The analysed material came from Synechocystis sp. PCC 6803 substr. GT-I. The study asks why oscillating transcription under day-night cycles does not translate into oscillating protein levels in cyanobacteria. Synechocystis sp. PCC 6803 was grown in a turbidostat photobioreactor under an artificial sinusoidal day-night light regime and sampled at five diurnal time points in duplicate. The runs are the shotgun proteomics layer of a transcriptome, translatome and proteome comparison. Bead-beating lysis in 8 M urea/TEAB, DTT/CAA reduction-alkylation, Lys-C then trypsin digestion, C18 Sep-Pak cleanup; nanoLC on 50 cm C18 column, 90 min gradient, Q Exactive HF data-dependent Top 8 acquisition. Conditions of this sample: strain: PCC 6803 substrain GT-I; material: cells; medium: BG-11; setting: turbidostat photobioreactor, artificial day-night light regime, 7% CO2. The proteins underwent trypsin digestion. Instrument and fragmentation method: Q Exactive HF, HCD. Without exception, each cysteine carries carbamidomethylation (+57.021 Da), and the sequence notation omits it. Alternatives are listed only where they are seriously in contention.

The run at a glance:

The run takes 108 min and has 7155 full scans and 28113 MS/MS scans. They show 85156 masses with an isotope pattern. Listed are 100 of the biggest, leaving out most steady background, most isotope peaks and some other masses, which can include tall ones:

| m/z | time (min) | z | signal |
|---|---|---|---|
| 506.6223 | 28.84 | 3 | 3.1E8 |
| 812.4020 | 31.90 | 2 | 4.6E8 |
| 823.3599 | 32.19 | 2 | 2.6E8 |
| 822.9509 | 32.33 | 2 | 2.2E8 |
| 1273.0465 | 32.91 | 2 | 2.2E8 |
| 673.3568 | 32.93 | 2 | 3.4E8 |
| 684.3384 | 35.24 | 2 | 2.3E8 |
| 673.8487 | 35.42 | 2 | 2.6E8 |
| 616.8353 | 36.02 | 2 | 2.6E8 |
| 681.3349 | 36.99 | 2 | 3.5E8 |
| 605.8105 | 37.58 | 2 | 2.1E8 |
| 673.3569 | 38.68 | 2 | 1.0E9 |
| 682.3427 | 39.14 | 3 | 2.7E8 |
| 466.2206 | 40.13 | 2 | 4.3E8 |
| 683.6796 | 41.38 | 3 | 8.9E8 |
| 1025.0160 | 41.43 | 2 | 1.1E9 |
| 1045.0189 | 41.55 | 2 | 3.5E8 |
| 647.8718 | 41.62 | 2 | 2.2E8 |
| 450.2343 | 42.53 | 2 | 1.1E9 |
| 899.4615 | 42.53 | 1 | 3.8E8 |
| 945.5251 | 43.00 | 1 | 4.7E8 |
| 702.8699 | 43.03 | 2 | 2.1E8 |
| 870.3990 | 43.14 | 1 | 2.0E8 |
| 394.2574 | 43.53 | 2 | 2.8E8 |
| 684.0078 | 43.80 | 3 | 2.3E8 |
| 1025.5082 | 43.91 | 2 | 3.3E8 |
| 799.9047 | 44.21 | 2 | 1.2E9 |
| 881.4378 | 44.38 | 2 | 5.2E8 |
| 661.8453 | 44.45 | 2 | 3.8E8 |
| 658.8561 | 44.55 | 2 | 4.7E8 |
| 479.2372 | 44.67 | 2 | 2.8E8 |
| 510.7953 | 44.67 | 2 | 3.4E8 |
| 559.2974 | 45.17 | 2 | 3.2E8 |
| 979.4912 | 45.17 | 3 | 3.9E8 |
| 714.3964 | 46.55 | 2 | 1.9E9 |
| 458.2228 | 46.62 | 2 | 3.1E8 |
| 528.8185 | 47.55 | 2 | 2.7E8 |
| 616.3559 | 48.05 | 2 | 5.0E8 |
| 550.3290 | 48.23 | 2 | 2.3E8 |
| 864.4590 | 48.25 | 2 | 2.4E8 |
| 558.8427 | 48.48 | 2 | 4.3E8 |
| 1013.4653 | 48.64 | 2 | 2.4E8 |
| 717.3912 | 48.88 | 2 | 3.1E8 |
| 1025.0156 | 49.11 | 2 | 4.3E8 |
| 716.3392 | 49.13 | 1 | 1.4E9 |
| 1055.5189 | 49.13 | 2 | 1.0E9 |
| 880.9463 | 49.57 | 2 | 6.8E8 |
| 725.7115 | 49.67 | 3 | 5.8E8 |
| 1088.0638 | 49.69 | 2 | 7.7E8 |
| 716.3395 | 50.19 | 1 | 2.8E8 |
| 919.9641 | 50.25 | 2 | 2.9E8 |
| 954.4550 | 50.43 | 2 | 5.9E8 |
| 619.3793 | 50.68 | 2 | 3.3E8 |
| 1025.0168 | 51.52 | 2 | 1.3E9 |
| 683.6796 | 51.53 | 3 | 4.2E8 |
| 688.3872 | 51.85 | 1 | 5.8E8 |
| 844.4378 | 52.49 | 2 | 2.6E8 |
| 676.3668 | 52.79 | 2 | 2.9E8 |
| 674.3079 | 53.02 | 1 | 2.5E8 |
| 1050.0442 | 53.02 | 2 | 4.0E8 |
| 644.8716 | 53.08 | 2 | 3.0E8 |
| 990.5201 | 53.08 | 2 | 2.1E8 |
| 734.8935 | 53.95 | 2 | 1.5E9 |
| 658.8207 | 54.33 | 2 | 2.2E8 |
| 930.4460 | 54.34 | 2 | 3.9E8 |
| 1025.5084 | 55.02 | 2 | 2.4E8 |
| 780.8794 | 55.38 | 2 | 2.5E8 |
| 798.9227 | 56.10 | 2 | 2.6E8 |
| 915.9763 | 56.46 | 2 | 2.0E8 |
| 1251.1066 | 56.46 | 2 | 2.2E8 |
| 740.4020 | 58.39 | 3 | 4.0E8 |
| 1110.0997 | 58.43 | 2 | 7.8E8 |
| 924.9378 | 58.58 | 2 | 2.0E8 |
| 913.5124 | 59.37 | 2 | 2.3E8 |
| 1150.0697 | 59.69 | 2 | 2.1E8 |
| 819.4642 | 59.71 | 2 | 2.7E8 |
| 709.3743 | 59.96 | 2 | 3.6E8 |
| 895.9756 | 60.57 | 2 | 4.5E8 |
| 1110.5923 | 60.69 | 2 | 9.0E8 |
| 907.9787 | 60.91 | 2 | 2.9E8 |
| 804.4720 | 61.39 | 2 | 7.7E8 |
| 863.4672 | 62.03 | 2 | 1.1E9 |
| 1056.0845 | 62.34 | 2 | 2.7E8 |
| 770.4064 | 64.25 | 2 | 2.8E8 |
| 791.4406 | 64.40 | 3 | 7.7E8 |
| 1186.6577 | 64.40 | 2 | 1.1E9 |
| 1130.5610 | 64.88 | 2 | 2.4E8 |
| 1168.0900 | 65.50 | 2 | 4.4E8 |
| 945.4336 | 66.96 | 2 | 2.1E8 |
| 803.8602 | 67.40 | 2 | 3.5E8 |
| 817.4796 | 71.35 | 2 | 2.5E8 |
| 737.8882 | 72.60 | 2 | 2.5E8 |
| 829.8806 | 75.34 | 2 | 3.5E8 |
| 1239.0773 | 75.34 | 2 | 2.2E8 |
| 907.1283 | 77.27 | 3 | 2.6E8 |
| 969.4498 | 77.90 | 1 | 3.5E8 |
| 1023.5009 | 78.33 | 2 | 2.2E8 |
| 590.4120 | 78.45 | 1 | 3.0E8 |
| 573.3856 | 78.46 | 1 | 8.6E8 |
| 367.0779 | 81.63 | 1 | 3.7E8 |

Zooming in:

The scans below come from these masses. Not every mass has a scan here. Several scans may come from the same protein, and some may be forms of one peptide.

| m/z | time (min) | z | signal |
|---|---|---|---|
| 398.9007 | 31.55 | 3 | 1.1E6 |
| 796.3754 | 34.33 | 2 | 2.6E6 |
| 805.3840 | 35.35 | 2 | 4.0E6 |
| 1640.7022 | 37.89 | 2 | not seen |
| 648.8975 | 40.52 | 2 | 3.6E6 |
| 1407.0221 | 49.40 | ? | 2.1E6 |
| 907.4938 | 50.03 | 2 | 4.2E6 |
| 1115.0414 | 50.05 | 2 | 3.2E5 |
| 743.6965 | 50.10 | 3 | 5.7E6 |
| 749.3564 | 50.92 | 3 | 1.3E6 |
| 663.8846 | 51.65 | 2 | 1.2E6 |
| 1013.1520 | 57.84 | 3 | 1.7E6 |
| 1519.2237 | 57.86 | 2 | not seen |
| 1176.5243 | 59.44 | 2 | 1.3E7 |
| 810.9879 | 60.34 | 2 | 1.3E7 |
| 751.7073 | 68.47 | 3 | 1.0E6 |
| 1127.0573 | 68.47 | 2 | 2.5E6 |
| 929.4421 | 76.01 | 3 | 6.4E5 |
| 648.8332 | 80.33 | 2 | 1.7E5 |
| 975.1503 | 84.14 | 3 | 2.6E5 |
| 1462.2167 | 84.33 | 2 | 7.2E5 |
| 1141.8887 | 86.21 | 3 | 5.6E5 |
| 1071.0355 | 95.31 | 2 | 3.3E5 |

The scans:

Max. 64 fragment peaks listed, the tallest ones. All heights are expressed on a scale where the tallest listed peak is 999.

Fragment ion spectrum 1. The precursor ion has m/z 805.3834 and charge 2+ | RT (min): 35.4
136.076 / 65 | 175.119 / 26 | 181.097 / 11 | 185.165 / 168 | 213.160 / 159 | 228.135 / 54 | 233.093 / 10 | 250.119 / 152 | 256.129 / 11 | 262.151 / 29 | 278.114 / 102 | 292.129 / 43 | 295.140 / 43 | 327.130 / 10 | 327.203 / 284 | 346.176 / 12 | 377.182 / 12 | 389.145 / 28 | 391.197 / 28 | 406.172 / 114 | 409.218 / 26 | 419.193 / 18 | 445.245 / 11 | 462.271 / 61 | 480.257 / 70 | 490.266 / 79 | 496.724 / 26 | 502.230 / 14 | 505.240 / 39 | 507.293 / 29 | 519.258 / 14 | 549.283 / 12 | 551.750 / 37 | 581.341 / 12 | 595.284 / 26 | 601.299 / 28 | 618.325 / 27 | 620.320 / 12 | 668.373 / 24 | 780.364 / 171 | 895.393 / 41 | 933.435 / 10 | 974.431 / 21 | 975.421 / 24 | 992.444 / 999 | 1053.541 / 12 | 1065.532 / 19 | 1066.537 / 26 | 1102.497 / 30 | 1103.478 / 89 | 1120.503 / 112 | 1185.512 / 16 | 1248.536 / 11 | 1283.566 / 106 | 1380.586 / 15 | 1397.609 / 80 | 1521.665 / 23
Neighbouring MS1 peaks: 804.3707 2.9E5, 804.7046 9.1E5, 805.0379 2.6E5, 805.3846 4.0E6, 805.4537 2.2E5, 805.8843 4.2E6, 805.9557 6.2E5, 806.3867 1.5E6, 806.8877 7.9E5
Rank 1: VINYQPDGQDAFSR
Estimated confidence: confident
Peak assignments: 136.076 [immonium Y] | 175.119 [y1] | 185.165 [a2] | 213.160 [b2] | 228.135 [internal-IN] | 250.119 [internal-NY-CO] | 262.151 [y2] | 278.114 [internal-NY] | 292.129 [internal-YQ] | 327.203 [b3] | 391.197 [internal-INY] | 406.172 [internal-NYQ] | 409.218 [y3] | 462.271 [a4] | 480.257 [y4] | 490.266 [b4] | 496.724 [y9++] | 519.258 [internal-INYQ] | 551.750 [y10-H2O++] | 595.284 [y5] | 601.299 [b5-NH3] | 618.325 [b5] | 780.364 [y7] | 895.393 [y8] | 974.431 [y9-H2O] | 975.421 [y9-NH3] | 992.444 [y9] | 1102.497 [y10-H2O] | 1103.478 [y10-NH3] | 1120.503 [y10] | 1283.566 [y11] | 1380.586 [y12-NH3] | 1397.609 [y12]

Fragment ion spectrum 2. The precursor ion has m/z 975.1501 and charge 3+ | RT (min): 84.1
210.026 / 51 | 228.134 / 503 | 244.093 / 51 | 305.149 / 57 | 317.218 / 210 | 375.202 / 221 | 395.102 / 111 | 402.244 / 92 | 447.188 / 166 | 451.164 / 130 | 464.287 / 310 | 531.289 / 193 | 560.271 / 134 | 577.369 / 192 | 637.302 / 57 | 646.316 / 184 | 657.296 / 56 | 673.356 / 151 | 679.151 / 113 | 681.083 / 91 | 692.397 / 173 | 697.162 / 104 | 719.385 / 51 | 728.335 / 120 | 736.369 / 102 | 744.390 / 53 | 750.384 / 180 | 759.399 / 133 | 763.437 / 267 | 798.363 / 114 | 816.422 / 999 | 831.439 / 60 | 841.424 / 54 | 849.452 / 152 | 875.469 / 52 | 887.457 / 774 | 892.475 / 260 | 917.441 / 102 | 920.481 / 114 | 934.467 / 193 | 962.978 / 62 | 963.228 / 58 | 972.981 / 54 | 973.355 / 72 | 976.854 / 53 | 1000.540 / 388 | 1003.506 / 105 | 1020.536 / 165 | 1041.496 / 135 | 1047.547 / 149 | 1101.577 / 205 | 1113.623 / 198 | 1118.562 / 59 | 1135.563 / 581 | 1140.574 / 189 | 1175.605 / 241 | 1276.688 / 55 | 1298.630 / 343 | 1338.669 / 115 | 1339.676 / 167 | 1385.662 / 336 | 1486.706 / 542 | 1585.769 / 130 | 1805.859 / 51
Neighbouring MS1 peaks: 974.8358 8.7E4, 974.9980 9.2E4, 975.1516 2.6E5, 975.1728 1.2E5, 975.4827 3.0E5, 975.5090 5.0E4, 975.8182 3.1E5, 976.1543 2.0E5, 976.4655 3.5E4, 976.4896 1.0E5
Rank 1: INFPFSDLIAGYVTSYDQEADIFGLK
Estimated confidence: confident
Peak assignments: 228.134 [b2] | 244.093 [internal-DQ] | 317.218 [y3] | 375.202 [b3] | 447.188 [internal-PFSD] | 464.287 [y4] | 560.271 [internal-PFSDL] | 577.369 [y5] | 673.356 [internal-PFSDLI] | 692.397 [y6] | 763.437 [y7] | 892.475 [y8] | 917.441 [b8-NH3] | 934.467 [b8] | 1003.506 [y9-NH3] | 1020.536 [y9] | 1047.547 [b9] | 1135.563 [y10] | 1175.605 [b11] | 1298.630 [y11] | 1338.669 [b12] | 1339.676 [b12 iso1] | 1385.662 [y12] | 1486.706 [y13] | 1585.769 [y14] | 1805.859 [y16]

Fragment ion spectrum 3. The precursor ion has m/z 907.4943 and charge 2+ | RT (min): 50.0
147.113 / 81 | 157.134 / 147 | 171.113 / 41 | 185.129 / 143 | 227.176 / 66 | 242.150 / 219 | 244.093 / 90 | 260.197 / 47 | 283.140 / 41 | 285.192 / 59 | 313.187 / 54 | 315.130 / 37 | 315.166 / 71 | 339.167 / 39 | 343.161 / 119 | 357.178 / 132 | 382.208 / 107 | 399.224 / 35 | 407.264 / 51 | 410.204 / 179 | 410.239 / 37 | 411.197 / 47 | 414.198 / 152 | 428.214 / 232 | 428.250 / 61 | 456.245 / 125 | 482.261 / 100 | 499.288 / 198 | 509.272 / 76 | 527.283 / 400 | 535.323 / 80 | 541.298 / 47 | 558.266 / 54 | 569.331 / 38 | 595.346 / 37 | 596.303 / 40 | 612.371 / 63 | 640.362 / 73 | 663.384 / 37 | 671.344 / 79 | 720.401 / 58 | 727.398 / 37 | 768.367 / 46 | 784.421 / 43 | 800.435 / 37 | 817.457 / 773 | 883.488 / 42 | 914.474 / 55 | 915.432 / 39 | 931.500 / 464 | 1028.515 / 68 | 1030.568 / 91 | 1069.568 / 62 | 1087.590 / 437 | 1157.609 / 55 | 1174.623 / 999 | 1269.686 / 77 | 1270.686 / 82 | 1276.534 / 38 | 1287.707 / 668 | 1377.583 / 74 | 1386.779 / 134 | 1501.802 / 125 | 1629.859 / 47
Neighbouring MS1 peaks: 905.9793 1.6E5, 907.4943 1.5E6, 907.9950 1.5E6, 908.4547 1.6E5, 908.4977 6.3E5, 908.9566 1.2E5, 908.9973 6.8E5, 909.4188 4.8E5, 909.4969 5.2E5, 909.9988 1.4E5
Rank 1: ALGADVISGVNPGQQFIK
Estimated confidence: confident
Peak assignments: 147.113 [y1] | 157.134 [a2] | 171.113 [internal-LG] | 185.129 [b2] | 242.150 [b3] | 244.093 [internal-GAD] | 260.197 [y2] | 283.140 [internal-PGQ] | 285.192 [a4] | 313.187 [b4] | 343.161 [internal-GADV] | 357.178 [internal-LGAD] | 399.224 [internal-ADVI] | 407.264 [y3] | 410.204 [b5-H2O] | 411.197 [internal-PGQQ] | 428.214 [b5] | 499.288 [a6] | 509.272 [b6-H2O] | 527.283 [b6] | 535.323 [y4] | 558.266 [internal-PGQQF] | 612.371 [a7] | 640.362 [b7] | 663.384 [y5] | 720.401 [y6] | 727.398 [b8] | 784.421 [b9] | 800.435 [y7-NH3] | 817.457 [y7] | 883.488 [b10] | 914.474 [y8-NH3] | 931.500 [y8] | 1030.568 [y9] | 1087.590 [y10] | 1174.623 [y11] | 1269.686 [y12-H2O] | 1270.686 [y12-NH3] | 1287.707 [y12] | 1386.779 [y13] | 1501.802 [y14] | 1629.859 [y16]

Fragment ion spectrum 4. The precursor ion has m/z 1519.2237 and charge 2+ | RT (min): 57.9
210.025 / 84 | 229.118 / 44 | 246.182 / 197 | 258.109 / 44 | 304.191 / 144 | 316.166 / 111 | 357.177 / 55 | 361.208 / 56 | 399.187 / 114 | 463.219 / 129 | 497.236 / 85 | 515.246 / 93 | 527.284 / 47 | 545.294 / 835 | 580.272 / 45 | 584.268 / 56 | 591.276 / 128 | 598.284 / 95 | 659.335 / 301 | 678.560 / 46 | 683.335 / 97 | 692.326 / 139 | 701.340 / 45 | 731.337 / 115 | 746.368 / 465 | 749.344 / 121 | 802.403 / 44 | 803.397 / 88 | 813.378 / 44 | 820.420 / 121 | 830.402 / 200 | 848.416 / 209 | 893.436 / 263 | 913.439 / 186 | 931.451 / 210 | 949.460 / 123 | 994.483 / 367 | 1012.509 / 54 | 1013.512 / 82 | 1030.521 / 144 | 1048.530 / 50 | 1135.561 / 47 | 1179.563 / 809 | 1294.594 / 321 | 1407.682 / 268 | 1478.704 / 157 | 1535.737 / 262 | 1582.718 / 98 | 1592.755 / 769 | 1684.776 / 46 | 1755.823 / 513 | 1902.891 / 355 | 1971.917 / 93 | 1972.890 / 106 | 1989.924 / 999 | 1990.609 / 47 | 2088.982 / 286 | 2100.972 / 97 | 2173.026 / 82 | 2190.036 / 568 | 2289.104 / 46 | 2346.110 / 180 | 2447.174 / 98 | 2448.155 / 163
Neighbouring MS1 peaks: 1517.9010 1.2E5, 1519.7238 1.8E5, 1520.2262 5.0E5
Rank 1: FSVEQTGVTVSFYGGALDGQTFSNPSDVK
Estimated confidence: confident
Peak assignments: 229.118 [internal-VE] | 246.182 [y2] | 258.109 [internal-EQ] | 316.166 [b3-H2O] | 357.177 [internal-VEQ] | 361.208 [y3] | 399.187 [internal-PSDV] | 463.219 [b4] | 497.236 [internal-VSFY] | 527.284 [y5-H2O] | 545.294 [y5] | 591.276 [b5] | 659.335 [y6] | 692.326 [b6] | 731.337 [b7-H2O] | 746.368 [y7] | 749.344 [b7] | 820.420 [a8] | 830.402 [b8-H2O] | 848.416 [b8] | 893.436 [y8] | 931.451 [b9-H2O] | 949.460 [b9] | 994.483 [y9] | 1030.521 [b10-H2O] | 1048.530 [b10] | 1135.561 [b11] | 1179.563 [y11] | 1294.594 [y12] | 1407.682 [y13] | 1478.704 [y14] | 1535.737 [y15] | 1592.755 [y16] | 1755.823 [y17] | 1902.891 [y18] | 1971.917 [y19-H2O] | 1972.890 [y19-NH3] | 1989.924 [y19] | 2088.982 [y20] | 2173.026 [y21-NH3] | 2190.036 [y21] | 2289.104 [y22] | 2346.110 [y23] | 2447.174 [y24]

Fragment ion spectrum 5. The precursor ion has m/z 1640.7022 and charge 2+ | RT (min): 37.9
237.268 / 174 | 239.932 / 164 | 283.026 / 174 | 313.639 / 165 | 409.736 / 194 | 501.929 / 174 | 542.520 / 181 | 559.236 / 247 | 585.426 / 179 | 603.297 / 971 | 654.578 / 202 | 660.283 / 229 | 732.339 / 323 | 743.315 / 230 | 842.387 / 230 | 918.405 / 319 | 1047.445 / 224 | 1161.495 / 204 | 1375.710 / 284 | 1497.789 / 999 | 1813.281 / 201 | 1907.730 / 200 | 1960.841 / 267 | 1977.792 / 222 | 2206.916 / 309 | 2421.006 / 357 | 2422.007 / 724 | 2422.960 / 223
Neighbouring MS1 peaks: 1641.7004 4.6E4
Rank 1: TDVNETTVNTDIAEEEETQNEGEEPTEEK
Estimated confidence: fairly confident
Peak assignments: 559.236 [b5] | 603.297 [y5] | 660.283 [b6] | 732.339 [y6] | 743.315 [b7-H2O] | 842.387 [b8-H2O] | 918.405 [y8] | 1047.445 [y9] | 1161.495 [y10] | 1977.792 [y17] | 2421.006 [y21] | 2422.007 [y21 iso1]

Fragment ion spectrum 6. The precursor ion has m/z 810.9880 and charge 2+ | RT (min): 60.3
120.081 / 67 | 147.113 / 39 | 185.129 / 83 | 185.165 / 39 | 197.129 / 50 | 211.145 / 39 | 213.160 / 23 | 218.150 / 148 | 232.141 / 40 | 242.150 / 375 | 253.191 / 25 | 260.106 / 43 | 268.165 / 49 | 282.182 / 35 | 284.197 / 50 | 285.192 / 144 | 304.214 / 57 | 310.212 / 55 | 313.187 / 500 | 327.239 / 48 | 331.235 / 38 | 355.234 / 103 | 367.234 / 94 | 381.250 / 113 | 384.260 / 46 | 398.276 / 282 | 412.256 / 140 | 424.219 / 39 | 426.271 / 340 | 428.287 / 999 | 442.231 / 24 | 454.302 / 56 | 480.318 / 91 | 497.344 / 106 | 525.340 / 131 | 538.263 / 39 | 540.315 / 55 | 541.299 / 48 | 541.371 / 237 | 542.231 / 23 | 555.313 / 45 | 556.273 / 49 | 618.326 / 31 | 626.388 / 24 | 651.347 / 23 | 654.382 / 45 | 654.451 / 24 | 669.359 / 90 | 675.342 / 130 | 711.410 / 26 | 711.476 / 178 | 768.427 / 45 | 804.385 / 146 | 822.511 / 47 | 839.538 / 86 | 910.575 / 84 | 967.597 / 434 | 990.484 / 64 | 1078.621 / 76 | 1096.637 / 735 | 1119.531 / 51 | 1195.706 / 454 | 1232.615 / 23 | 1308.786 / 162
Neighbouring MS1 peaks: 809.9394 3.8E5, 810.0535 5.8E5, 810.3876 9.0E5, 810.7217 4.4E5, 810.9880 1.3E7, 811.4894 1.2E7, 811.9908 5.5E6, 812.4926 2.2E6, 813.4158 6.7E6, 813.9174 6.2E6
Rank 1: AGLALVEGAQGLLPLAK
Estimated confidence: confident
Peak assignments: 147.113 [y1] | 185.129 [internal-LA] | 185.165 [internal-LV-CO] | 211.145 [internal-LP] | 213.160 [internal-LV] | 218.150 [y2] | 242.150 [b3] | 282.182 [internal-PLA] | 284.197 [internal-ALV] | 285.192 [a4] | 313.187 [b4] | 331.235 [y3] | 355.234 [internal-GLAL] | 381.250 [internal-GLLP] | 398.276 [a5] | 412.256 [internal-QGLL] | 426.271 [b5] | 428.287 [y4] | 497.344 [a6] | 525.340 [b6] | 541.371 [y5] | 626.388 [a7] | 654.382 [b7] | 654.451 [y6] | 711.410 [b8] | 711.476 [y7] | 822.511 [y8-NH3] | 839.538 [y8] | 910.575 [y9] | 967.597 [y10] | 1078.621 [y11-H2O] | 1096.637 [y11] | 1195.706 [y12] | 1308.786 [y13]

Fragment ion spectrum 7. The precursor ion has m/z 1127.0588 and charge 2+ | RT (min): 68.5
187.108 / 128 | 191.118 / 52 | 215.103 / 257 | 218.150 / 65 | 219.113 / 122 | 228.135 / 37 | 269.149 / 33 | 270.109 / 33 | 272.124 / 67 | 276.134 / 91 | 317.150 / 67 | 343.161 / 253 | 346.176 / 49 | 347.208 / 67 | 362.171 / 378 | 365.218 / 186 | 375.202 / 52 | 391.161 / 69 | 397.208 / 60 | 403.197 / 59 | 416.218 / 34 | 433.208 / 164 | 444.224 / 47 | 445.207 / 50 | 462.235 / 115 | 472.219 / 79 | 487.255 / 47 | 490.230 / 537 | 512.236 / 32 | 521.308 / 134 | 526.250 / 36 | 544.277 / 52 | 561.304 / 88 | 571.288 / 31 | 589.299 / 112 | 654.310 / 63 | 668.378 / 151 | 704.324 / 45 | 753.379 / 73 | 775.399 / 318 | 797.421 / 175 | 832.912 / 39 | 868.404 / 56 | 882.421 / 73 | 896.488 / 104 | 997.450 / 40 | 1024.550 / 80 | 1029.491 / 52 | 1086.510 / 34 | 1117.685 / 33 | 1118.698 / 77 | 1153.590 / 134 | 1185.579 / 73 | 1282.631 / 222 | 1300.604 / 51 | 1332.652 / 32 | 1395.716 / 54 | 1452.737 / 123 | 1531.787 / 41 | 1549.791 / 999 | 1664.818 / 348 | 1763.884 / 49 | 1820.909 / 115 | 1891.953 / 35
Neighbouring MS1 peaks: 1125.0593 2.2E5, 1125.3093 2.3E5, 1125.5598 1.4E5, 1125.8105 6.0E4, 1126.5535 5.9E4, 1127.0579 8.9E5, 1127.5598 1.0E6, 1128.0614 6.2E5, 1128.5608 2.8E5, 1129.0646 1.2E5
Rank 1: DVFAGVDPGLEEQVEFGVFAK
Estimated confidence: confident
Peak assignments: 187.108 [a2] | 191.118 [internal-FA-CO] | 215.103 [b2] | 218.150 [y2] | 219.113 [internal-FA] | 228.135 [internal-QV] | 270.109 [internal-DPG] | 272.124 [internal-GVD] | 276.134 [internal-FAG] | 343.161 [internal-AGVD] | 347.208 [y3-H2O] | 362.171 [b3] | 365.218 [y3] | 375.202 [internal-VFAG] | 397.208 [internal-PGLE] | 433.208 [b4] | 462.235 [a5] | 472.219 [b5-H2O] | 490.230 [b5] | 521.308 [y5] | 526.250 [internal-PGLEE] | 561.304 [a6] | 571.288 [b6-H2O] | 589.299 [b6] | 654.310 [internal-PGLEEQ] | 668.378 [y6] | 704.324 [b7] | 775.399 [y14++] | 797.421 [y7] | 832.912 [y15++] | 896.488 [y8] | 1024.550 [y9] | 1153.590 [y10] | 1282.631 [y11] | 1395.716 [y12] | 1452.737 [y13] | 1531.787 [y14-H2O] | 1549.791 [y14] | 1664.818 [y15] | 1763.884 [y16] | 1820.909 [y17] | 1891.953 [y18]

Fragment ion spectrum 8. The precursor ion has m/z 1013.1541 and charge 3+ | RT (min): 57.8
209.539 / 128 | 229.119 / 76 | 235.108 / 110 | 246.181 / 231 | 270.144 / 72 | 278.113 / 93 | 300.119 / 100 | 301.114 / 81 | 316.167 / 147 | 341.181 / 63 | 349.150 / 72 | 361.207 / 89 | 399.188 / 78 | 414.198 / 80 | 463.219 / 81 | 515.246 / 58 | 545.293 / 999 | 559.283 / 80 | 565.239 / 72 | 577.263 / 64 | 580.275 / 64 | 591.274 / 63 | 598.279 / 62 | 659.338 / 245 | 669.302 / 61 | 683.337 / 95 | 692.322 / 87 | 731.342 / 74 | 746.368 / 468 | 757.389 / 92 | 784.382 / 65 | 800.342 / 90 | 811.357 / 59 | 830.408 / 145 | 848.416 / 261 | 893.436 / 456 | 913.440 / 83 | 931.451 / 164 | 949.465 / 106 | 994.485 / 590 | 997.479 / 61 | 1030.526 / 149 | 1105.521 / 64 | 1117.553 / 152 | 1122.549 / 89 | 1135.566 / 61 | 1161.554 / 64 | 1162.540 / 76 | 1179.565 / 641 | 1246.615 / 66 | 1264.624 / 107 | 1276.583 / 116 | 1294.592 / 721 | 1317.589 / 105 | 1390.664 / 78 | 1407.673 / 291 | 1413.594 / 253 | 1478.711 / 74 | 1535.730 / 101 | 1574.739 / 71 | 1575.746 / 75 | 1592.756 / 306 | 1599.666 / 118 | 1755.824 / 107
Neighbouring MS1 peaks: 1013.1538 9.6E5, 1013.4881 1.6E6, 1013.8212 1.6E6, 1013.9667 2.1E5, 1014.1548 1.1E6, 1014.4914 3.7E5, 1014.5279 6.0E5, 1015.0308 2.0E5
The same neutral mass as scan 4, in a different charge state and at about the same time. Shared peaks include scan 4's y9, y11, y12, y13, y14, y15, y16 and y17.
Rank 1: FSVEQTGVTVSFYGGALDGQTFSNPSDVK
Estimated confidence: confident
Peak assignments: 229.119 [internal-VE] | 235.108 [b2] | 246.181 [y2] | 278.113 [internal-YGG] | 300.119 [internal-PSD] | 301.114 [internal-DGQ] | 316.167 [b3-H2O] | 349.150 [internal-FSN] | 361.207 [y3] | 399.188 [internal-PSDV] | 414.198 [internal-LDGQ] | 463.219 [b4] | 545.293 [y5] | 591.274 [b5] | 659.338 [y6] | 692.322 [b6] | 731.342 [b7-H2O] | 746.368 [y7] | 830.408 [b8-H2O] | 848.416 [b8] | 893.436 [y8] | 931.451 [b9-H2O] | 949.465 [b9] | 994.485 [y9] | 1030.526 [b10-H2O] | 1105.521 [y10-NH3] | 1117.553 [b11-H2O] | 1122.549 [y10] | 1135.566 [b11] | 1161.554 [y11-H2O] | 1162.540 [y11-NH3] | 1179.565 [y11] | 1264.624 [b12-H2O] | 1276.583 [y12-H2O] | 1294.592 [y12] | 1407.673 [y13] | 1478.711 [y14] | 1535.730 [y15] | 1574.739 [y16-H2O] | 1575.746 [y16-H2O iso1] | 1592.756 [y16] | 1755.824 [y17]

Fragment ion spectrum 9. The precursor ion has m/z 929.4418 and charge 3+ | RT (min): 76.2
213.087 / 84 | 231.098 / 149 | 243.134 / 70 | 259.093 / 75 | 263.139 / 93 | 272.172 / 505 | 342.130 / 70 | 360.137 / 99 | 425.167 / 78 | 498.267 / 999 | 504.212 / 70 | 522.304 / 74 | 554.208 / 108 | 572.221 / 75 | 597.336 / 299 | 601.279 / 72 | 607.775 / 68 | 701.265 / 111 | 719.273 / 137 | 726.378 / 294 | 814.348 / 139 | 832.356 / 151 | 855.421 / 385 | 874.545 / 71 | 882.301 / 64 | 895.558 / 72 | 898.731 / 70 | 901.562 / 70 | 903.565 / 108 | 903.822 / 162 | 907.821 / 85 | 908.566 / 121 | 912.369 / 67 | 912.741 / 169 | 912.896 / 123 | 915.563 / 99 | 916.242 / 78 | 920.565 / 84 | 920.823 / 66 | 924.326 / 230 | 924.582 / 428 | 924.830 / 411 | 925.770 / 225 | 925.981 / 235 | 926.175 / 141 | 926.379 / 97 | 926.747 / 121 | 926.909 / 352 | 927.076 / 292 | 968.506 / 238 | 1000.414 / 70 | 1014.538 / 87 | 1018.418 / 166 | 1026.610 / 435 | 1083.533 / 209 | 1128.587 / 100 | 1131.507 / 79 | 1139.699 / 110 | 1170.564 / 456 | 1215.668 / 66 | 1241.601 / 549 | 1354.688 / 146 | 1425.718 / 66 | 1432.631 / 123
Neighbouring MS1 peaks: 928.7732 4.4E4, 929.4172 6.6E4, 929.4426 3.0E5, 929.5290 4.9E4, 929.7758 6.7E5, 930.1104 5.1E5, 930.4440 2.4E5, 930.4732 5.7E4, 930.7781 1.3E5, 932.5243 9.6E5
Rank 1: ETETEEIGEITEAIASDLEEVPEPR
Estimated confidence: confident
Peak assignments: 213.087 [b2-H2O] | 231.098 [b2] | 243.134 [internal-EI] | 259.093 [internal-EE] | 272.172 [y2] | 342.130 [b3-H2O] | 360.137 [b3] | 498.267 [y4] | 572.221 [b5-H2O] | 597.336 [y5] | 701.265 [b6-H2O] | 719.273 [b6] | 726.378 [y6] | 814.348 [b7-H2O] | 832.356 [b7] | 855.421 [y7] | 968.506 [y8] | 1000.414 [b9-H2O] | 1018.418 [b9] | 1083.533 [y9] | 1131.507 [b10] | 1170.564 [y10] | 1241.601 [y11] | 1354.688 [y12] | 1425.718 [y13] | 1432.631 [b13]

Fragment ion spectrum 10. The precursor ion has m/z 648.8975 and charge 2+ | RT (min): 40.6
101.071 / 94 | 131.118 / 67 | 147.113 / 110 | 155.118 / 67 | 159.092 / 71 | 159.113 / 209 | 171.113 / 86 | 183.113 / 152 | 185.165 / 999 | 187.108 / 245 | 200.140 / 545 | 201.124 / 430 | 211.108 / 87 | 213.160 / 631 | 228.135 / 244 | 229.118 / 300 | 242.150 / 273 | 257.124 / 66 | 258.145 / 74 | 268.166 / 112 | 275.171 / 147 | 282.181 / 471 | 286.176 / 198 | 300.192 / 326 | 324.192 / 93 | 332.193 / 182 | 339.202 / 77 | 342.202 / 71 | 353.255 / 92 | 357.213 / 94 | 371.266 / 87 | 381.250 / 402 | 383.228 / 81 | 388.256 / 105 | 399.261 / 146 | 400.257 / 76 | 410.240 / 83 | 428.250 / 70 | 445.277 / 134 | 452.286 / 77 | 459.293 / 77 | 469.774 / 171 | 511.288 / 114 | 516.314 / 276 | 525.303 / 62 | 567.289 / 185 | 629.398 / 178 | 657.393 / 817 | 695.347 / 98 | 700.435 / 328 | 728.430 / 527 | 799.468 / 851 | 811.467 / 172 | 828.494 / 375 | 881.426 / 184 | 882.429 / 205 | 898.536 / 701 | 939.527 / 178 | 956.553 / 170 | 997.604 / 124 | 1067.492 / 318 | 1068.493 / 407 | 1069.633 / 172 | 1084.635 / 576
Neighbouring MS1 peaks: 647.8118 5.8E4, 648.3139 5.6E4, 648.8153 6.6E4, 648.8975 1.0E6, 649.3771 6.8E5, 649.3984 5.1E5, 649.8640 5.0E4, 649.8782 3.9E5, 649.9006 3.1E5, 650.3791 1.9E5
Rank 1: LVSVVAAPTALQK
Estimated confidence: confident
Peak assignments: 101.071 [immonium Q] | 147.113 [y1] | 159.113 [internal-VS-CO] | 171.113 [internal-VA] | 185.165 [a2] | 187.108 [internal-VS] | 213.160 [b2] | 242.150 [internal-LQ] | 258.145 [y2-NH3] | 268.166 [internal-VSV-H2O] | 275.171 [y2] | 282.181 [b3-H2O] | 286.176 [internal-VSV] | 300.192 [b3] | 339.202 [internal-VAAP] | 357.213 [internal-SVVA] | 371.266 [a4] | 381.250 [b4-H2O] | 383.228 [internal-PTAL] | 388.256 [y3] | 399.261 [b4] | 459.293 [y4] | 511.288 [internal-PTALQ] | 657.393 [y6] | 728.430 [y7] | 799.468 [y8] | 898.536 [y9] | 997.604 [y10] | 1084.635 [y11]
Likely co-fragmented peptide: EVLQQAIALGQK/2 at m/z 649.38, with 229.118 [b2] | 332.193 [y3] | 342.202 [b3] | 445.277 [y4] | 516.314 [y5] | 629.398 [y6] | 700.435 [y7] | 828.494 [y8] | 956.553 [y9] | 1069.633 [y10]

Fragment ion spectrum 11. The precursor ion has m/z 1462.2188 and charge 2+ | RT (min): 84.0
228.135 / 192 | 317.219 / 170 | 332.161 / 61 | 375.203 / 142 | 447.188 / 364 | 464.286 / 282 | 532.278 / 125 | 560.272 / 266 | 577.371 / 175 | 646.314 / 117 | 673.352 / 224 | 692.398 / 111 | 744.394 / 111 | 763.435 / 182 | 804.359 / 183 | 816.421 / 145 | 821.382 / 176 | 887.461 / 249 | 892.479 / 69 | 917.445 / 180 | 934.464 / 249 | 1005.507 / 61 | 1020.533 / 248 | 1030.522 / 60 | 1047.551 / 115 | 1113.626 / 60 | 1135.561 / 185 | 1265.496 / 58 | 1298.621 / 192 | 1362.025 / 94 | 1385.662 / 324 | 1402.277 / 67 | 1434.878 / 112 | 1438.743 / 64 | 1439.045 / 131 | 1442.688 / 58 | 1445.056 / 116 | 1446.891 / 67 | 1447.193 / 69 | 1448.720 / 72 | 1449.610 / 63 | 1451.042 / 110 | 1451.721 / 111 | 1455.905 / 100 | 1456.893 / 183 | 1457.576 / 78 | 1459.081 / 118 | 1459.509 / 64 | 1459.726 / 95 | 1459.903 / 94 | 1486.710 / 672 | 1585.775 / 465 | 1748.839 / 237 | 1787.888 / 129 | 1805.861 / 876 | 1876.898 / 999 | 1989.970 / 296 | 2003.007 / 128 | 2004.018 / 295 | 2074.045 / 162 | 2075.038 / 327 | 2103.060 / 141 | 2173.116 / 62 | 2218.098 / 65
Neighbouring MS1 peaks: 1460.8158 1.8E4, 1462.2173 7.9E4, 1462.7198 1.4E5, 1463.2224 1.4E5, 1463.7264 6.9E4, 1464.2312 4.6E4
Same neutral mass as scan 2, at another charge and at about the same time. The peaks in common include that scan's y8, y9, y10, y11, y12, y13, y14 and y16.
Rank 1: INFPFSDLIAGYVTSYDQEADIFGLK
Estimated confidence: confident
Peak assignments: 228.135 [b2] | 317.219 [y3] | 332.161 [internal-PFS] | 375.203 [b3] | 447.188 [internal-PFSD] | 464.286 [y4] | 560.272 [internal-PFSDL] | 577.371 [y5] | 673.352 [internal-PFSDLI] | 692.398 [y6] | 763.435 [y7] | 804.359 [b7-NH3] | 821.382 [b7] | 892.479 [y8] | 917.445 [b8-NH3] | 934.464 [b8] | 1020.533 [y9] | 1030.522 [b9-NH3] | 1047.551 [b9] | 1135.561 [y10] | 1298.621 [y11] | 1385.662 [y12] | 1486.710 [y13] | 1585.775 [y14] | 1748.839 [y15] | 1805.861 [y16] | 1876.898 [y17] | 1989.970 [y18] | 2103.060 [y19] | 2218.098 [y20]

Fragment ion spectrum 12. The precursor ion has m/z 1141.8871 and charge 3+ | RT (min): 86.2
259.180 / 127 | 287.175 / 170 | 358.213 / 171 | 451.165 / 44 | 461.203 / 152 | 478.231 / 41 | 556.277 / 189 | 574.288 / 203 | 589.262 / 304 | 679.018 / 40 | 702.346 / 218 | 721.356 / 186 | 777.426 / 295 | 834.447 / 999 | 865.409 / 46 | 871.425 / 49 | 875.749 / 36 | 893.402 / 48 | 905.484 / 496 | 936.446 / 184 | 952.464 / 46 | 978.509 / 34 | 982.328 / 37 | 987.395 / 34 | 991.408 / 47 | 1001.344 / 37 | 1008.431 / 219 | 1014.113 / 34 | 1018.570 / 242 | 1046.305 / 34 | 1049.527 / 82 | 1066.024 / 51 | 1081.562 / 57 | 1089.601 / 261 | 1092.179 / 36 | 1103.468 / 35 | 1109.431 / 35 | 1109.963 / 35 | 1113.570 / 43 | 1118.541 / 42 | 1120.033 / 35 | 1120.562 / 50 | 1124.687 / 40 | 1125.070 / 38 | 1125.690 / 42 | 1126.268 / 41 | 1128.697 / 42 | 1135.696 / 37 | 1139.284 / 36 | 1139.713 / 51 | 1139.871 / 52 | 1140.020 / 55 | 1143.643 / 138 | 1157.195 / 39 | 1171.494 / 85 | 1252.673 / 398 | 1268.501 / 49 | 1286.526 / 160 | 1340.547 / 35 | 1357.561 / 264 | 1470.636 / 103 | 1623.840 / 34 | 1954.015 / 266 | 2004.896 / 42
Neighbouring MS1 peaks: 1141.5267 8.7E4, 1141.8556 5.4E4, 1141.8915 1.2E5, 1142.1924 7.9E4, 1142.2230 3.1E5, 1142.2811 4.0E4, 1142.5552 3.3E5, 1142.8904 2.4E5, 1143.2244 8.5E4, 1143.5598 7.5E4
Rank 1: [Delta:H(2)C(2)]-IFASEFGDDYDAIPAYEQIYALAGPIQTYR
Estimated confidence: fairly confident
Peak assignments: 259.180 [a2] | 287.175 [b2] | 358.213 [b3] | 461.203 [internal-PAYE] | 556.277 [b5-H2O] | 574.288 [b5] | 589.262 [internal-PAYEQ] | 702.346 [internal-PAYEQI] | 721.356 [b6] | 777.426 [y6] | 834.447 [y7] | 865.409 [a8] | 893.402 [b8] | 905.484 [y8] | 1008.431 [b9] | 1018.570 [y9] | 1089.601 [y10] | 1171.494 [b10] | 1252.673 [y11] | 1268.501 [b11-H2O] | 1286.526 [b11] | 1357.561 [b12] | 1470.636 [b13] | 1954.015 [y17]

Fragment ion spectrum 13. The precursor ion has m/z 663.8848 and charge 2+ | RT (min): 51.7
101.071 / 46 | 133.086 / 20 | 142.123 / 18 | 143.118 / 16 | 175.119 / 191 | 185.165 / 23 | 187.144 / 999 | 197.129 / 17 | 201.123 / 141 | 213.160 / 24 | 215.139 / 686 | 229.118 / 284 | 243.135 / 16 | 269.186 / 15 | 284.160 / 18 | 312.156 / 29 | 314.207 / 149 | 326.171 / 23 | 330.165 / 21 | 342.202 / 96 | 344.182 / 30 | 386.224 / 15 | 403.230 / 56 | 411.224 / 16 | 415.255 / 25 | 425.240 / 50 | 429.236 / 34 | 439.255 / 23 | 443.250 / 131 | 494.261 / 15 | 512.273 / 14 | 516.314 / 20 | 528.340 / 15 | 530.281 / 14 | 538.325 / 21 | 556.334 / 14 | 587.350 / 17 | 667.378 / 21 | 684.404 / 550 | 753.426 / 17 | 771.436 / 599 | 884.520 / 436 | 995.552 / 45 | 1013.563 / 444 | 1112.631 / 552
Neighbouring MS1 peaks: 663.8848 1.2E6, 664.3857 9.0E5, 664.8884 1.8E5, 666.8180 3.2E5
Rank 1: TIVELSPAILDR
Estimated confidence: confident
Peak assignments: 175.119 [y1] | 185.165 [internal-IV-CO] | 187.144 [a2] | 197.129 [b2-H2O] | 201.123 [internal-LS] | 213.160 [internal-IV] | 215.139 [b2] | 229.118 [internal-VE] | 243.135 [internal-EL] | 312.156 [internal-ELS-H2O] | 314.207 [b3] | 330.165 [internal-ELS] | 342.202 [internal-IVE] | 386.224 [y7++] | 403.230 [y3] | 415.255 [a4] | 425.240 [b4-H2O] | 429.236 [internal-VELS] | 443.250 [b4] | 516.314 [y4] | 528.340 [a5] | 538.325 [b5-H2O] | 556.334 [b5] | 587.350 [y5] | 667.378 [y6-NH3] | 684.404 [y6] | 753.426 [y7-H2O] | 771.436 [y7] | 884.520 [y8] | 995.552 [y9-H2O] | 1013.563 [y9] | 1112.631 [y10]

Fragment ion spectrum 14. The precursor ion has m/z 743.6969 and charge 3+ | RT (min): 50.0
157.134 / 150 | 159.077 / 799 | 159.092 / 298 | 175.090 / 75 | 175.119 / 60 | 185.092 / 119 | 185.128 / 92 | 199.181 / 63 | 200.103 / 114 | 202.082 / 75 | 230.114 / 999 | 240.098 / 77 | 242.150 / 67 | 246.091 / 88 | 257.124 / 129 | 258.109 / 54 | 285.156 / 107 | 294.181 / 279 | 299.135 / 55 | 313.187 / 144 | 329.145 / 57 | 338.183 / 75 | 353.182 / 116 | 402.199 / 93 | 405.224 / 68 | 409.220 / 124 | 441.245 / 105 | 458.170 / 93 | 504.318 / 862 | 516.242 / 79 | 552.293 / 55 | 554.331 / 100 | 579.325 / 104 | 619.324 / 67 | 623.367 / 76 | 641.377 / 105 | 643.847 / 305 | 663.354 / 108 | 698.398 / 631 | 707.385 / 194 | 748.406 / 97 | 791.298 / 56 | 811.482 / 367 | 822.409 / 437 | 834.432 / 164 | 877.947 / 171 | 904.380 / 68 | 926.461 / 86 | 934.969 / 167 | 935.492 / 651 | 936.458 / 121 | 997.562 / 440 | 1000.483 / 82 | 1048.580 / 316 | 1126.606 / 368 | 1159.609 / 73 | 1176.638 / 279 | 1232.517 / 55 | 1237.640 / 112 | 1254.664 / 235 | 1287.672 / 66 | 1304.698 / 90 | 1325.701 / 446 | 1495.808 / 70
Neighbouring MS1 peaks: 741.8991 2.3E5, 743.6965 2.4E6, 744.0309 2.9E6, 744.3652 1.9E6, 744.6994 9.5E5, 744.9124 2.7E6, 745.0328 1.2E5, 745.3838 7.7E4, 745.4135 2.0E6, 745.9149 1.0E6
Rank 1: TGAMNSGDGIAQEWIGHPIFK
Estimated confidence: confident
Peak assignments: 157.134 [internal-IA-CO] | 159.077 [b2] | 159.092 [immonium W] | 185.128 [internal-IA] | 200.103 [internal-AQ] | 202.082 [internal-NS] | 230.114 [b3] | 240.098 [internal-QE-H2O] | 242.150 [internal-GIA] | 246.091 [internal-MN] | 258.109 [internal-QE] | 294.181 [y2] | 313.187 [internal-IAQ] | 329.145 [internal-AQE] | 405.224 [internal-IGHP] | 458.170 [b5-NH3] | 504.318 [y4] | 619.324 [y10-NH3++] | 641.377 [y5] | 663.354 [y11++] | 698.398 [y6] | 748.406 [y13++] | 791.298 [b9] | 811.482 [y7] | 834.432 [y15++] | 877.947 [y16++] | 904.380 [b10] | 926.461 [y17-NH3++] | 934.969 [y17++] | 997.562 [y8] | 1000.483 [y18++] | 1126.606 [y9] | 1232.517 [b13] | 1237.640 [y10-NH3] | 1254.664 [y10] | 1325.701 [y11] | 1495.808 [y13]

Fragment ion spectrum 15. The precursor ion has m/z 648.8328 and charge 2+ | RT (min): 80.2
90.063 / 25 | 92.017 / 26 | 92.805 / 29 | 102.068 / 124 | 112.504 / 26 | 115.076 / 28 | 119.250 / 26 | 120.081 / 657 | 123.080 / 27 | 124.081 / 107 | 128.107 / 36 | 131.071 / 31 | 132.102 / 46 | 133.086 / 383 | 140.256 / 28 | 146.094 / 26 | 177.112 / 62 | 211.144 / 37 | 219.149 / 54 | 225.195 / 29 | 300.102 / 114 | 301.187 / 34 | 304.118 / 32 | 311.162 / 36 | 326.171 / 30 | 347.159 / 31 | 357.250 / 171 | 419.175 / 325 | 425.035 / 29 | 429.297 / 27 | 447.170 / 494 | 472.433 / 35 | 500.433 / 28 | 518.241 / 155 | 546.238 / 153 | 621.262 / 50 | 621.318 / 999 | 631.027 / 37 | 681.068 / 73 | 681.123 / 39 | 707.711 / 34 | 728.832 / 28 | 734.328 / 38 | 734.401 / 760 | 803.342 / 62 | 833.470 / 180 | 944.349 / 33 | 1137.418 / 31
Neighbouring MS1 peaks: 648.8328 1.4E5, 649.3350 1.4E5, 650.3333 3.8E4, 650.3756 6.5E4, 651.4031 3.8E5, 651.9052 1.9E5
Rank 1: QGMFVLPFMAR
Estimated confidence: fairly confident
Peak assignments: 120.081 [immonium F] | 211.144 [internal-LP] | 300.102 [b3-NH3] | 311.162 [y5++] | 447.170 [b4-NH3] | 546.238 [b5-NH3] | 621.318 [y5] | 734.401 [y6] | 833.470 [y7]

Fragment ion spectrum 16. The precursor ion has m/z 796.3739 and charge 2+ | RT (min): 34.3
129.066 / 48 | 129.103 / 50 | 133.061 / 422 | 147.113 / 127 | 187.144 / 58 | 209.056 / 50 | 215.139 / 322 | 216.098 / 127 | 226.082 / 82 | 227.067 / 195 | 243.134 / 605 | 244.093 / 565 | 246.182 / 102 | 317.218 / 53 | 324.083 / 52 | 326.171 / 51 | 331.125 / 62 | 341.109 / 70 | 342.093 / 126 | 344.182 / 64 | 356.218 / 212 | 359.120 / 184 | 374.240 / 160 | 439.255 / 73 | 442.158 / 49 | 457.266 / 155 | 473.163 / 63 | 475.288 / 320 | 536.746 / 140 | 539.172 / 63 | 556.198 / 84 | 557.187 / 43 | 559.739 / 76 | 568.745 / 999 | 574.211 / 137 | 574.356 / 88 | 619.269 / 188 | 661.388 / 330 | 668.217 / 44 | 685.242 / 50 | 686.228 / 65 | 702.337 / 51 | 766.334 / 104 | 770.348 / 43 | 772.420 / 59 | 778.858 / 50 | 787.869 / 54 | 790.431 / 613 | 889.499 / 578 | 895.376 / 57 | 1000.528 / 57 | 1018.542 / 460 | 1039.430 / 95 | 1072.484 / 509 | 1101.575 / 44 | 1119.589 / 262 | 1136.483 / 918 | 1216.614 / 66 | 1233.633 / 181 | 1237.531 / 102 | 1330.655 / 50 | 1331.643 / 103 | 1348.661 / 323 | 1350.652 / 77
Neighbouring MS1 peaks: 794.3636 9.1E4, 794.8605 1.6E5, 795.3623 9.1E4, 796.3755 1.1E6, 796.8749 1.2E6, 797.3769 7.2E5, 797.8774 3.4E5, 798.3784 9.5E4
Rank 1: DQDNTEVESVTGAVK
Estimated confidence: confident
Peak assignments: 129.066 [internal-GA] | 129.103 [y1-H2O] | 147.113 [y1] | 216.098 [a2] | 226.082 [b2-H2O] | 227.067 [b2-NH3] | 244.093 [b2] | 246.182 [y2] | 317.218 [y3] | 331.125 [a3] | 341.109 [b3-H2O] | 342.093 [b3-NH3] | 359.120 [b3] | 374.240 [y4] | 473.163 [b4] | 475.288 [y5] | 556.198 [b5-H2O] | 557.187 [b5-NH3] | 574.211 [b5] | 574.356 [y6] | 661.388 [y7] | 685.242 [b6-H2O] | 686.228 [b6-NH3] | 772.420 [y8-H2O] | 787.869 [p-NH3++] | 790.431 [y8] | 889.499 [y9] | 1000.528 [y10-H2O] | 1018.542 [y10] | 1101.575 [y11-H2O] | 1119.589 [y11] | 1216.614 [y12-NH3] | 1233.633 [y12] | 1330.655 [y13-H2O] | 1331.643 [y13-NH3] | 1348.661 [y13]

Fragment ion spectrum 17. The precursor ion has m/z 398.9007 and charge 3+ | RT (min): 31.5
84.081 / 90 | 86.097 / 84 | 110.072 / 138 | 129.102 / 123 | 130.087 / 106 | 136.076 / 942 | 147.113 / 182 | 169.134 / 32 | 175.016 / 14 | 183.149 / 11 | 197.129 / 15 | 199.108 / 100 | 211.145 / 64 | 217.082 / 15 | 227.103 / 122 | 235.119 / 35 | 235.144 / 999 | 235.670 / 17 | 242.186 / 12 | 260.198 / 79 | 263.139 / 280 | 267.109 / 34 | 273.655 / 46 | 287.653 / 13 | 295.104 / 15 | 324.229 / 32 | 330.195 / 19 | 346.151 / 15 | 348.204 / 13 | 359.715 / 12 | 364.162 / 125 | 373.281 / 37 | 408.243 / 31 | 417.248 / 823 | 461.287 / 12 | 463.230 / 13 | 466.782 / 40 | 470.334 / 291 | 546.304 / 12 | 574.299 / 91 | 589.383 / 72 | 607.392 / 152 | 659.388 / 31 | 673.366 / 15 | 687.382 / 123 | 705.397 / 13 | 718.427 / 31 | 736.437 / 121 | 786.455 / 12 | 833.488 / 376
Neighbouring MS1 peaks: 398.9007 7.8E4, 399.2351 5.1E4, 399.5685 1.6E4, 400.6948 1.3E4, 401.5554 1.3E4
Rank 1: VYVPEHPLIK
Estimated confidence: confident
Peak assignments: 84.081 [immonium K-NH3] | 86.097 [immonium L/I] | 110.072 [immonium H] | 129.102 [y1-H2O] | 130.087 [y1-NH3] | 136.076 [immonium Y] | 147.113 [y1] | 169.134 [internal-VP-CO] | 183.149 [internal-PL-CO] | 197.129 [internal-VP] | 199.108 [internal-PE-CO] | 211.145 [internal-PL] | 227.103 [internal-PE] | 235.119 [internal-HP] | 235.144 [a2] | 235.670 [y4++] | 242.186 [y2-H2O] | 260.198 [y2] | 263.139 [b2] | 267.109 [internal-EH] | 324.229 [internal-PLI] | 346.151 [internal-PEH-H2O] | 348.204 [internal-HPL] | 359.715 [y6-H2O++] | 364.162 [internal-PEH] | 373.281 [y3] | 408.243 [y7-H2O++] | 417.248 [y7++] | 461.287 [internal-HPLI] | 463.230 [internal-VPEH] | 466.782 [y8++] | 470.334 [y4] | 574.299 [internal-PEHPL] | 607.392 [y5] | 687.382 [internal-PEHPLI] | 718.427 [y6-H2O] | 736.437 [y6] | 833.488 [y7]

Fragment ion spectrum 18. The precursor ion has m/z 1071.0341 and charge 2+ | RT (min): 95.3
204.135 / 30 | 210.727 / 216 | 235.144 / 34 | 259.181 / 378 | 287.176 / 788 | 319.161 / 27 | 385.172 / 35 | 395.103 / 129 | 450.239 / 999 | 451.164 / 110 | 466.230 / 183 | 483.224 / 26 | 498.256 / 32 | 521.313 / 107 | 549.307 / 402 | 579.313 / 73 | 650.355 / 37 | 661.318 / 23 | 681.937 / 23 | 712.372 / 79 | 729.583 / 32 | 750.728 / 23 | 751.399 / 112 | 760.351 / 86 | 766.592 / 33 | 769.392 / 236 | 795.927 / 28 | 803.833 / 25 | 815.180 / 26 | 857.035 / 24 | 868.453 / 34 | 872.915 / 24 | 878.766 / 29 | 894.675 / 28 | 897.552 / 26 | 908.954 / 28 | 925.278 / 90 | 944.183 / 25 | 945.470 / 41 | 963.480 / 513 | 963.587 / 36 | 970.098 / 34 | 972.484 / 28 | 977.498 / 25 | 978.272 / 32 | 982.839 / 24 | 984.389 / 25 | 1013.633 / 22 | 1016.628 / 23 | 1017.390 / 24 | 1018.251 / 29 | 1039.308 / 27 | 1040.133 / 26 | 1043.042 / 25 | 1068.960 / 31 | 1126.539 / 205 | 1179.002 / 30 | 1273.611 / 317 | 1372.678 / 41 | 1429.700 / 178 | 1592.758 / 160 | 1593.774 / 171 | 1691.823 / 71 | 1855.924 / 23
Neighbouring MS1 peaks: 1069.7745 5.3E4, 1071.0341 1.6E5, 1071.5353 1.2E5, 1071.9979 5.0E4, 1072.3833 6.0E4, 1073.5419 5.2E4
Rank 1: [Delta:H(2)C(2)]-FLYVYGVFYPDTAIFDGK
Estimated confidence: fairly confident
Peak assignments: 204.135 [y2] | 259.181 [a2] | 287.176 [b2] | 319.161 [y3] | 385.172 [internal-PDTA] | 450.239 [b3] | 466.230 [y4] | 483.224 [internal-YVYG] | 498.256 [internal-PDTAI] | 521.313 [a4] | 549.307 [b4] | 579.313 [y5] | 650.355 [y6] | 712.372 [b5] | 751.399 [y7] | 769.392 [b6] | 868.453 [b7] | 945.470 [y9-H2O] | 963.480 [y9] | 1126.539 [y10] | 1273.611 [y11] | 1372.678 [y12] | 1429.700 [y13] | 1592.758 [y14] | 1593.774 [y14 iso1] | 1691.823 [y15]

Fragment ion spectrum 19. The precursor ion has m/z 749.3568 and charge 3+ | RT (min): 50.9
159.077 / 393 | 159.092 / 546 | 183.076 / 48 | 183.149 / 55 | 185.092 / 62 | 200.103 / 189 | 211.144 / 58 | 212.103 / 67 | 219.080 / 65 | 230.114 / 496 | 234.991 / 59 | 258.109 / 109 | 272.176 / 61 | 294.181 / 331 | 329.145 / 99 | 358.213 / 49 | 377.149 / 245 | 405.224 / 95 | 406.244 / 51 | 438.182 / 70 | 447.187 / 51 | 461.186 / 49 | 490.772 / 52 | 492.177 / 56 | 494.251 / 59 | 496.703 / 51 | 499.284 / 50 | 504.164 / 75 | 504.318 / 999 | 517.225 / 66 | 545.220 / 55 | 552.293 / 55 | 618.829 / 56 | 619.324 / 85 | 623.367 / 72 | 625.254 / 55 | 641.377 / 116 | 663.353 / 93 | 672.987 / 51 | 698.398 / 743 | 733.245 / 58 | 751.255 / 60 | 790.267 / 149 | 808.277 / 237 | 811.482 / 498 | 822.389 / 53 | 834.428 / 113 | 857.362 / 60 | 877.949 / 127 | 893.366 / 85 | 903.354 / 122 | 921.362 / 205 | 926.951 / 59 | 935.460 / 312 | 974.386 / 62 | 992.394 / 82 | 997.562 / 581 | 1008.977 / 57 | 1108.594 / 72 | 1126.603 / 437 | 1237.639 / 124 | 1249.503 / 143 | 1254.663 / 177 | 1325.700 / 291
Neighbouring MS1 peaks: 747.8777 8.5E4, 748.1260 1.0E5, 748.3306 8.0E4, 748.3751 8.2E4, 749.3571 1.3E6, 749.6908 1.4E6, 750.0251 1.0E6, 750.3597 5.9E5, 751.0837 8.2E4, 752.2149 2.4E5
Relative to scan 14, the neutral mass is about 16.98 Da heavier. The peaks in common include scan 14's y7, y8, y9, y10, y11, y11++, y15++ and y16++. Moved by the same mass, divided by the ion's charge: scan 14's b9 to 808.277, b10 to 921.362, b13 to 1249.503, y18++ to 1008.977.
Rank 1: TGAM[Oxidation]N[Deamidated]SGDGIAQEWIGHPIFK
Estimated confidence: confident
Peak assignments: 159.077 [b2] | 159.092 [immonium W] | 183.149 [internal-PI-CO] | 200.103 [internal-AQ] | 211.144 [internal-PI] | 212.103 [b3-H2O] | 219.080 [internal-AM[Oxidation]] | 230.114 [b3] | 258.109 [internal-QE] | 294.181 [y2] | 329.145 [internal-AQE] | 358.213 [internal-PIF] | 377.149 [b4] | 405.224 [internal-IGHP] | 406.244 [y7++] | 490.772 [y8-NH3++] | 492.177 [b5] | 494.251 [internal-WIGH] | 499.284 [y8++] | 504.318 [y4] | 618.829 [y10-H2O++] | 619.324 [y10-NH3++] | 641.377 [y5] | 663.353 [y11++] | 672.987 [y18+++] | 698.398 [y6] | 733.245 [b8-H2O] | 751.255 [b8] | 790.267 [b9-H2O] | 808.277 [b9] | 811.482 [y7] | 834.428 [y15++] | 857.362 [b10-CH4SO] | 877.949 [y16++] | 893.366 [a10] | 903.354 [b10-H2O] | 921.362 [b10] | 926.951 [y17-NH3++] | 935.460 [y17++] | 974.386 [b11-H2O] | 992.394 [b11] | 997.562 [y8] | 1008.977 [y18++] | 1108.594 [y9-H2O] | 1126.603 [y9] | 1237.639 [y10-NH3] | 1249.503 [b13] | 1254.663 [y10] | 1325.700 [y11]

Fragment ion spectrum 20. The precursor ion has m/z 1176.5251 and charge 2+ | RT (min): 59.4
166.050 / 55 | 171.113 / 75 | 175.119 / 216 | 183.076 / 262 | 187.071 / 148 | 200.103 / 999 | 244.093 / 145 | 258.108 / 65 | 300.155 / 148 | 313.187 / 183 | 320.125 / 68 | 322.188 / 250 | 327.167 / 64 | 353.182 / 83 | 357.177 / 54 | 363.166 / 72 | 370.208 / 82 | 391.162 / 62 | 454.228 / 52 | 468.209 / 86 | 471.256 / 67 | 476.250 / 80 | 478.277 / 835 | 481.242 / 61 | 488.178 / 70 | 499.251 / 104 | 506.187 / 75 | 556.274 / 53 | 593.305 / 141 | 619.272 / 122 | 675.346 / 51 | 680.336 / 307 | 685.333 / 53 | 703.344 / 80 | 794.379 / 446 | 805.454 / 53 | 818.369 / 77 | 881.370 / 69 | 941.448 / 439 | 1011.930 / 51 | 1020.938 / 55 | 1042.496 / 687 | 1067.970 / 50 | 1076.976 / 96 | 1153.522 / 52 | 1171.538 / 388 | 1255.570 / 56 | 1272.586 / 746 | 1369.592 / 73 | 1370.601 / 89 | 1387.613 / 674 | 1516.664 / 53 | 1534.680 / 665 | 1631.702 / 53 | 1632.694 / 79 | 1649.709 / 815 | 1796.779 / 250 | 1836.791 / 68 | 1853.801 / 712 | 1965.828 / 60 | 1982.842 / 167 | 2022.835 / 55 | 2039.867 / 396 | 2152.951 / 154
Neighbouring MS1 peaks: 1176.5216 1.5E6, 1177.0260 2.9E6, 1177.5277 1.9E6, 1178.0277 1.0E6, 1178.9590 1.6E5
Rank 1: AQLGEGFDFDTETFNSDGVFR
Estimated confidence: confident
Peak assignments: 171.113 [internal-LG] | 175.119 [y1] | 183.076 [b2-NH3] | 187.071 [internal-GE] | 200.103 [b2] | 244.093 [internal-GEG] | 300.155 [internal-LGE] | 313.187 [b3] | 320.125 [internal-GFD] | 322.188 [y2] | 353.182 [b4-NH3] | 357.177 [internal-LGEG] | 363.166 [internal-TFN] | 370.208 [b4] | 391.162 [internal-GEGF] | 471.256 [a5] | 478.277 [y4] | 481.242 [b5-H2O] | 499.251 [b5] | 556.274 [b6] | 593.305 [y5] | 675.346 [a7] | 680.336 [y6] | 685.333 [b7-H2O] | 703.344 [b7] | 794.379 [y7] | 818.369 [b8] | 941.448 [y8] | 1011.930 [y18-NH3++] | 1042.496 [y9] | 1067.970 [y19-H2O++] | 1076.976 [y19++] | 1153.522 [y10-H2O] | 1171.538 [y10] | 1255.570 [y11-NH3] | 1272.586 [y11] | 1369.592 [y12-H2O] | 1370.601 [y12-H2O iso1] | 1387.613 [y12] | 1516.664 [y13-H2O] | 1534.680 [y13] | 1631.702 [y14-H2O] | 1632.694 [y14-NH3] | 1649.709 [y14] | 1796.779 [y15] | 1853.801 [y16] | 1965.828 [y17-NH3] | 1982.842 [y17] | 2022.835 [y18-NH3] | 2039.867 [y18] | 2152.951 [y19]

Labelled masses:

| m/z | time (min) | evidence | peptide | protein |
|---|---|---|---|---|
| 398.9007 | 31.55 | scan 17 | VYVPEHPLIK | upp |
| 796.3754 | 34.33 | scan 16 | DQDNTEVESVTGAVK | Slr0962 protein (P72852) |
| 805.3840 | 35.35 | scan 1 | VINYQPDGQDAFSR | Slr1624 protein (P74339) |
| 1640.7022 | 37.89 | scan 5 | TDVNETTVNTDIAEEEETQNEGEEPTEEK | Slr0962 protein (P72852) |
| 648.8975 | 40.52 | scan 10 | LVSVVAAPTALQK | upp |
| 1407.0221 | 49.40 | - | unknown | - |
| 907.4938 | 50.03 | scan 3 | ALGADVISGVNPGQQFIK | ffh |
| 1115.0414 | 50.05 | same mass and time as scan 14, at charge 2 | TGAMNSGDGIAQEWIGHPIFK | psbB |
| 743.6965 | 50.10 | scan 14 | TGAMNSGDGIAQEWIGHPIFK | psbB |
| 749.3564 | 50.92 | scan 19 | TGAM[Oxidation]N[Deamidated]SGDGIAQEWIGHPIFK | psbB |
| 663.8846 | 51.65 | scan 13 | TIVELSPAILDR | Slr0362 protein (Q55579) |
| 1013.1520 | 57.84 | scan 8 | FSVEQTGVTVSFYGGALDGQTFSNPSDVK | psbB |
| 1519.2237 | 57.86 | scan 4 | FSVEQTGVTVSFYGGALDGQTFSNPSDVK | psbB |
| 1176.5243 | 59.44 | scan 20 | AQLGEGFDFDTETFNSDGVFR | psbB |
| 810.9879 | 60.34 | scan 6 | AGLALVEGAQGLLPLAK | upp |
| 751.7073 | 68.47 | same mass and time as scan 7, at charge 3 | DVFAGVDPGLEEQVEFGVFAK | psbB |
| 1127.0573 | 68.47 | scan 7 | DVFAGVDPGLEEQVEFGVFAK | psbB |
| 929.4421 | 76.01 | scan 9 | ETETEEIGEITEAIASDLEEVPEPR | Slr0962 protein (P72852) |
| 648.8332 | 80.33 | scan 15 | QGMFVLPFMAR | psbB |
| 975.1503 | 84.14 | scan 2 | INFPFSDLIAGYVTSYDQEADIFGLK | Slr1855 protein (P73606) |
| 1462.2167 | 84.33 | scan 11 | INFPFSDLIAGYVTSYDQEADIFGLK | Slr1855 protein (P73606) |
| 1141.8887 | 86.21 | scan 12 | [Delta:H(2)C(2)]-IFASEFGDDYDAIPAYEQIYALAGPIQTYR | Slr1855 protein (P73606) |
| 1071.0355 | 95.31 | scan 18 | [Delta:H(2)C(2)]-FLYVYGVFYPDTAIFDGK | Slr1855 protein (P73606) |

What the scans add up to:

- Scans 2, 11, 12 and 18: 3 peptides of Slr1855 protein (slr1855, P73606). These scans cover residues 5-30, 73-90 and 218-247 of its 607 residues.
- Scans 4, 7, 8, 14, 15, 19 and 20: 5 peptides of Photosystem II CP47 reaction center protein (psbB, P05429). These scans cover residues 58-68, 327-347, 390-418, 424-444 and 477-497 of its 507 residues.
- Scans 5, 9 and 16: 3 peptides of Slr0962 protein (slr0962, P72852). These scans cover residues 124-138 and 418-471 of its 477 residues.
- Scans 6, 10 and 17: 3 peptides of Uracil phosphoribosyltransferase (upp, P72753). These scans cover residues 7-16, 85-101 and 165-177 of its 216 residues.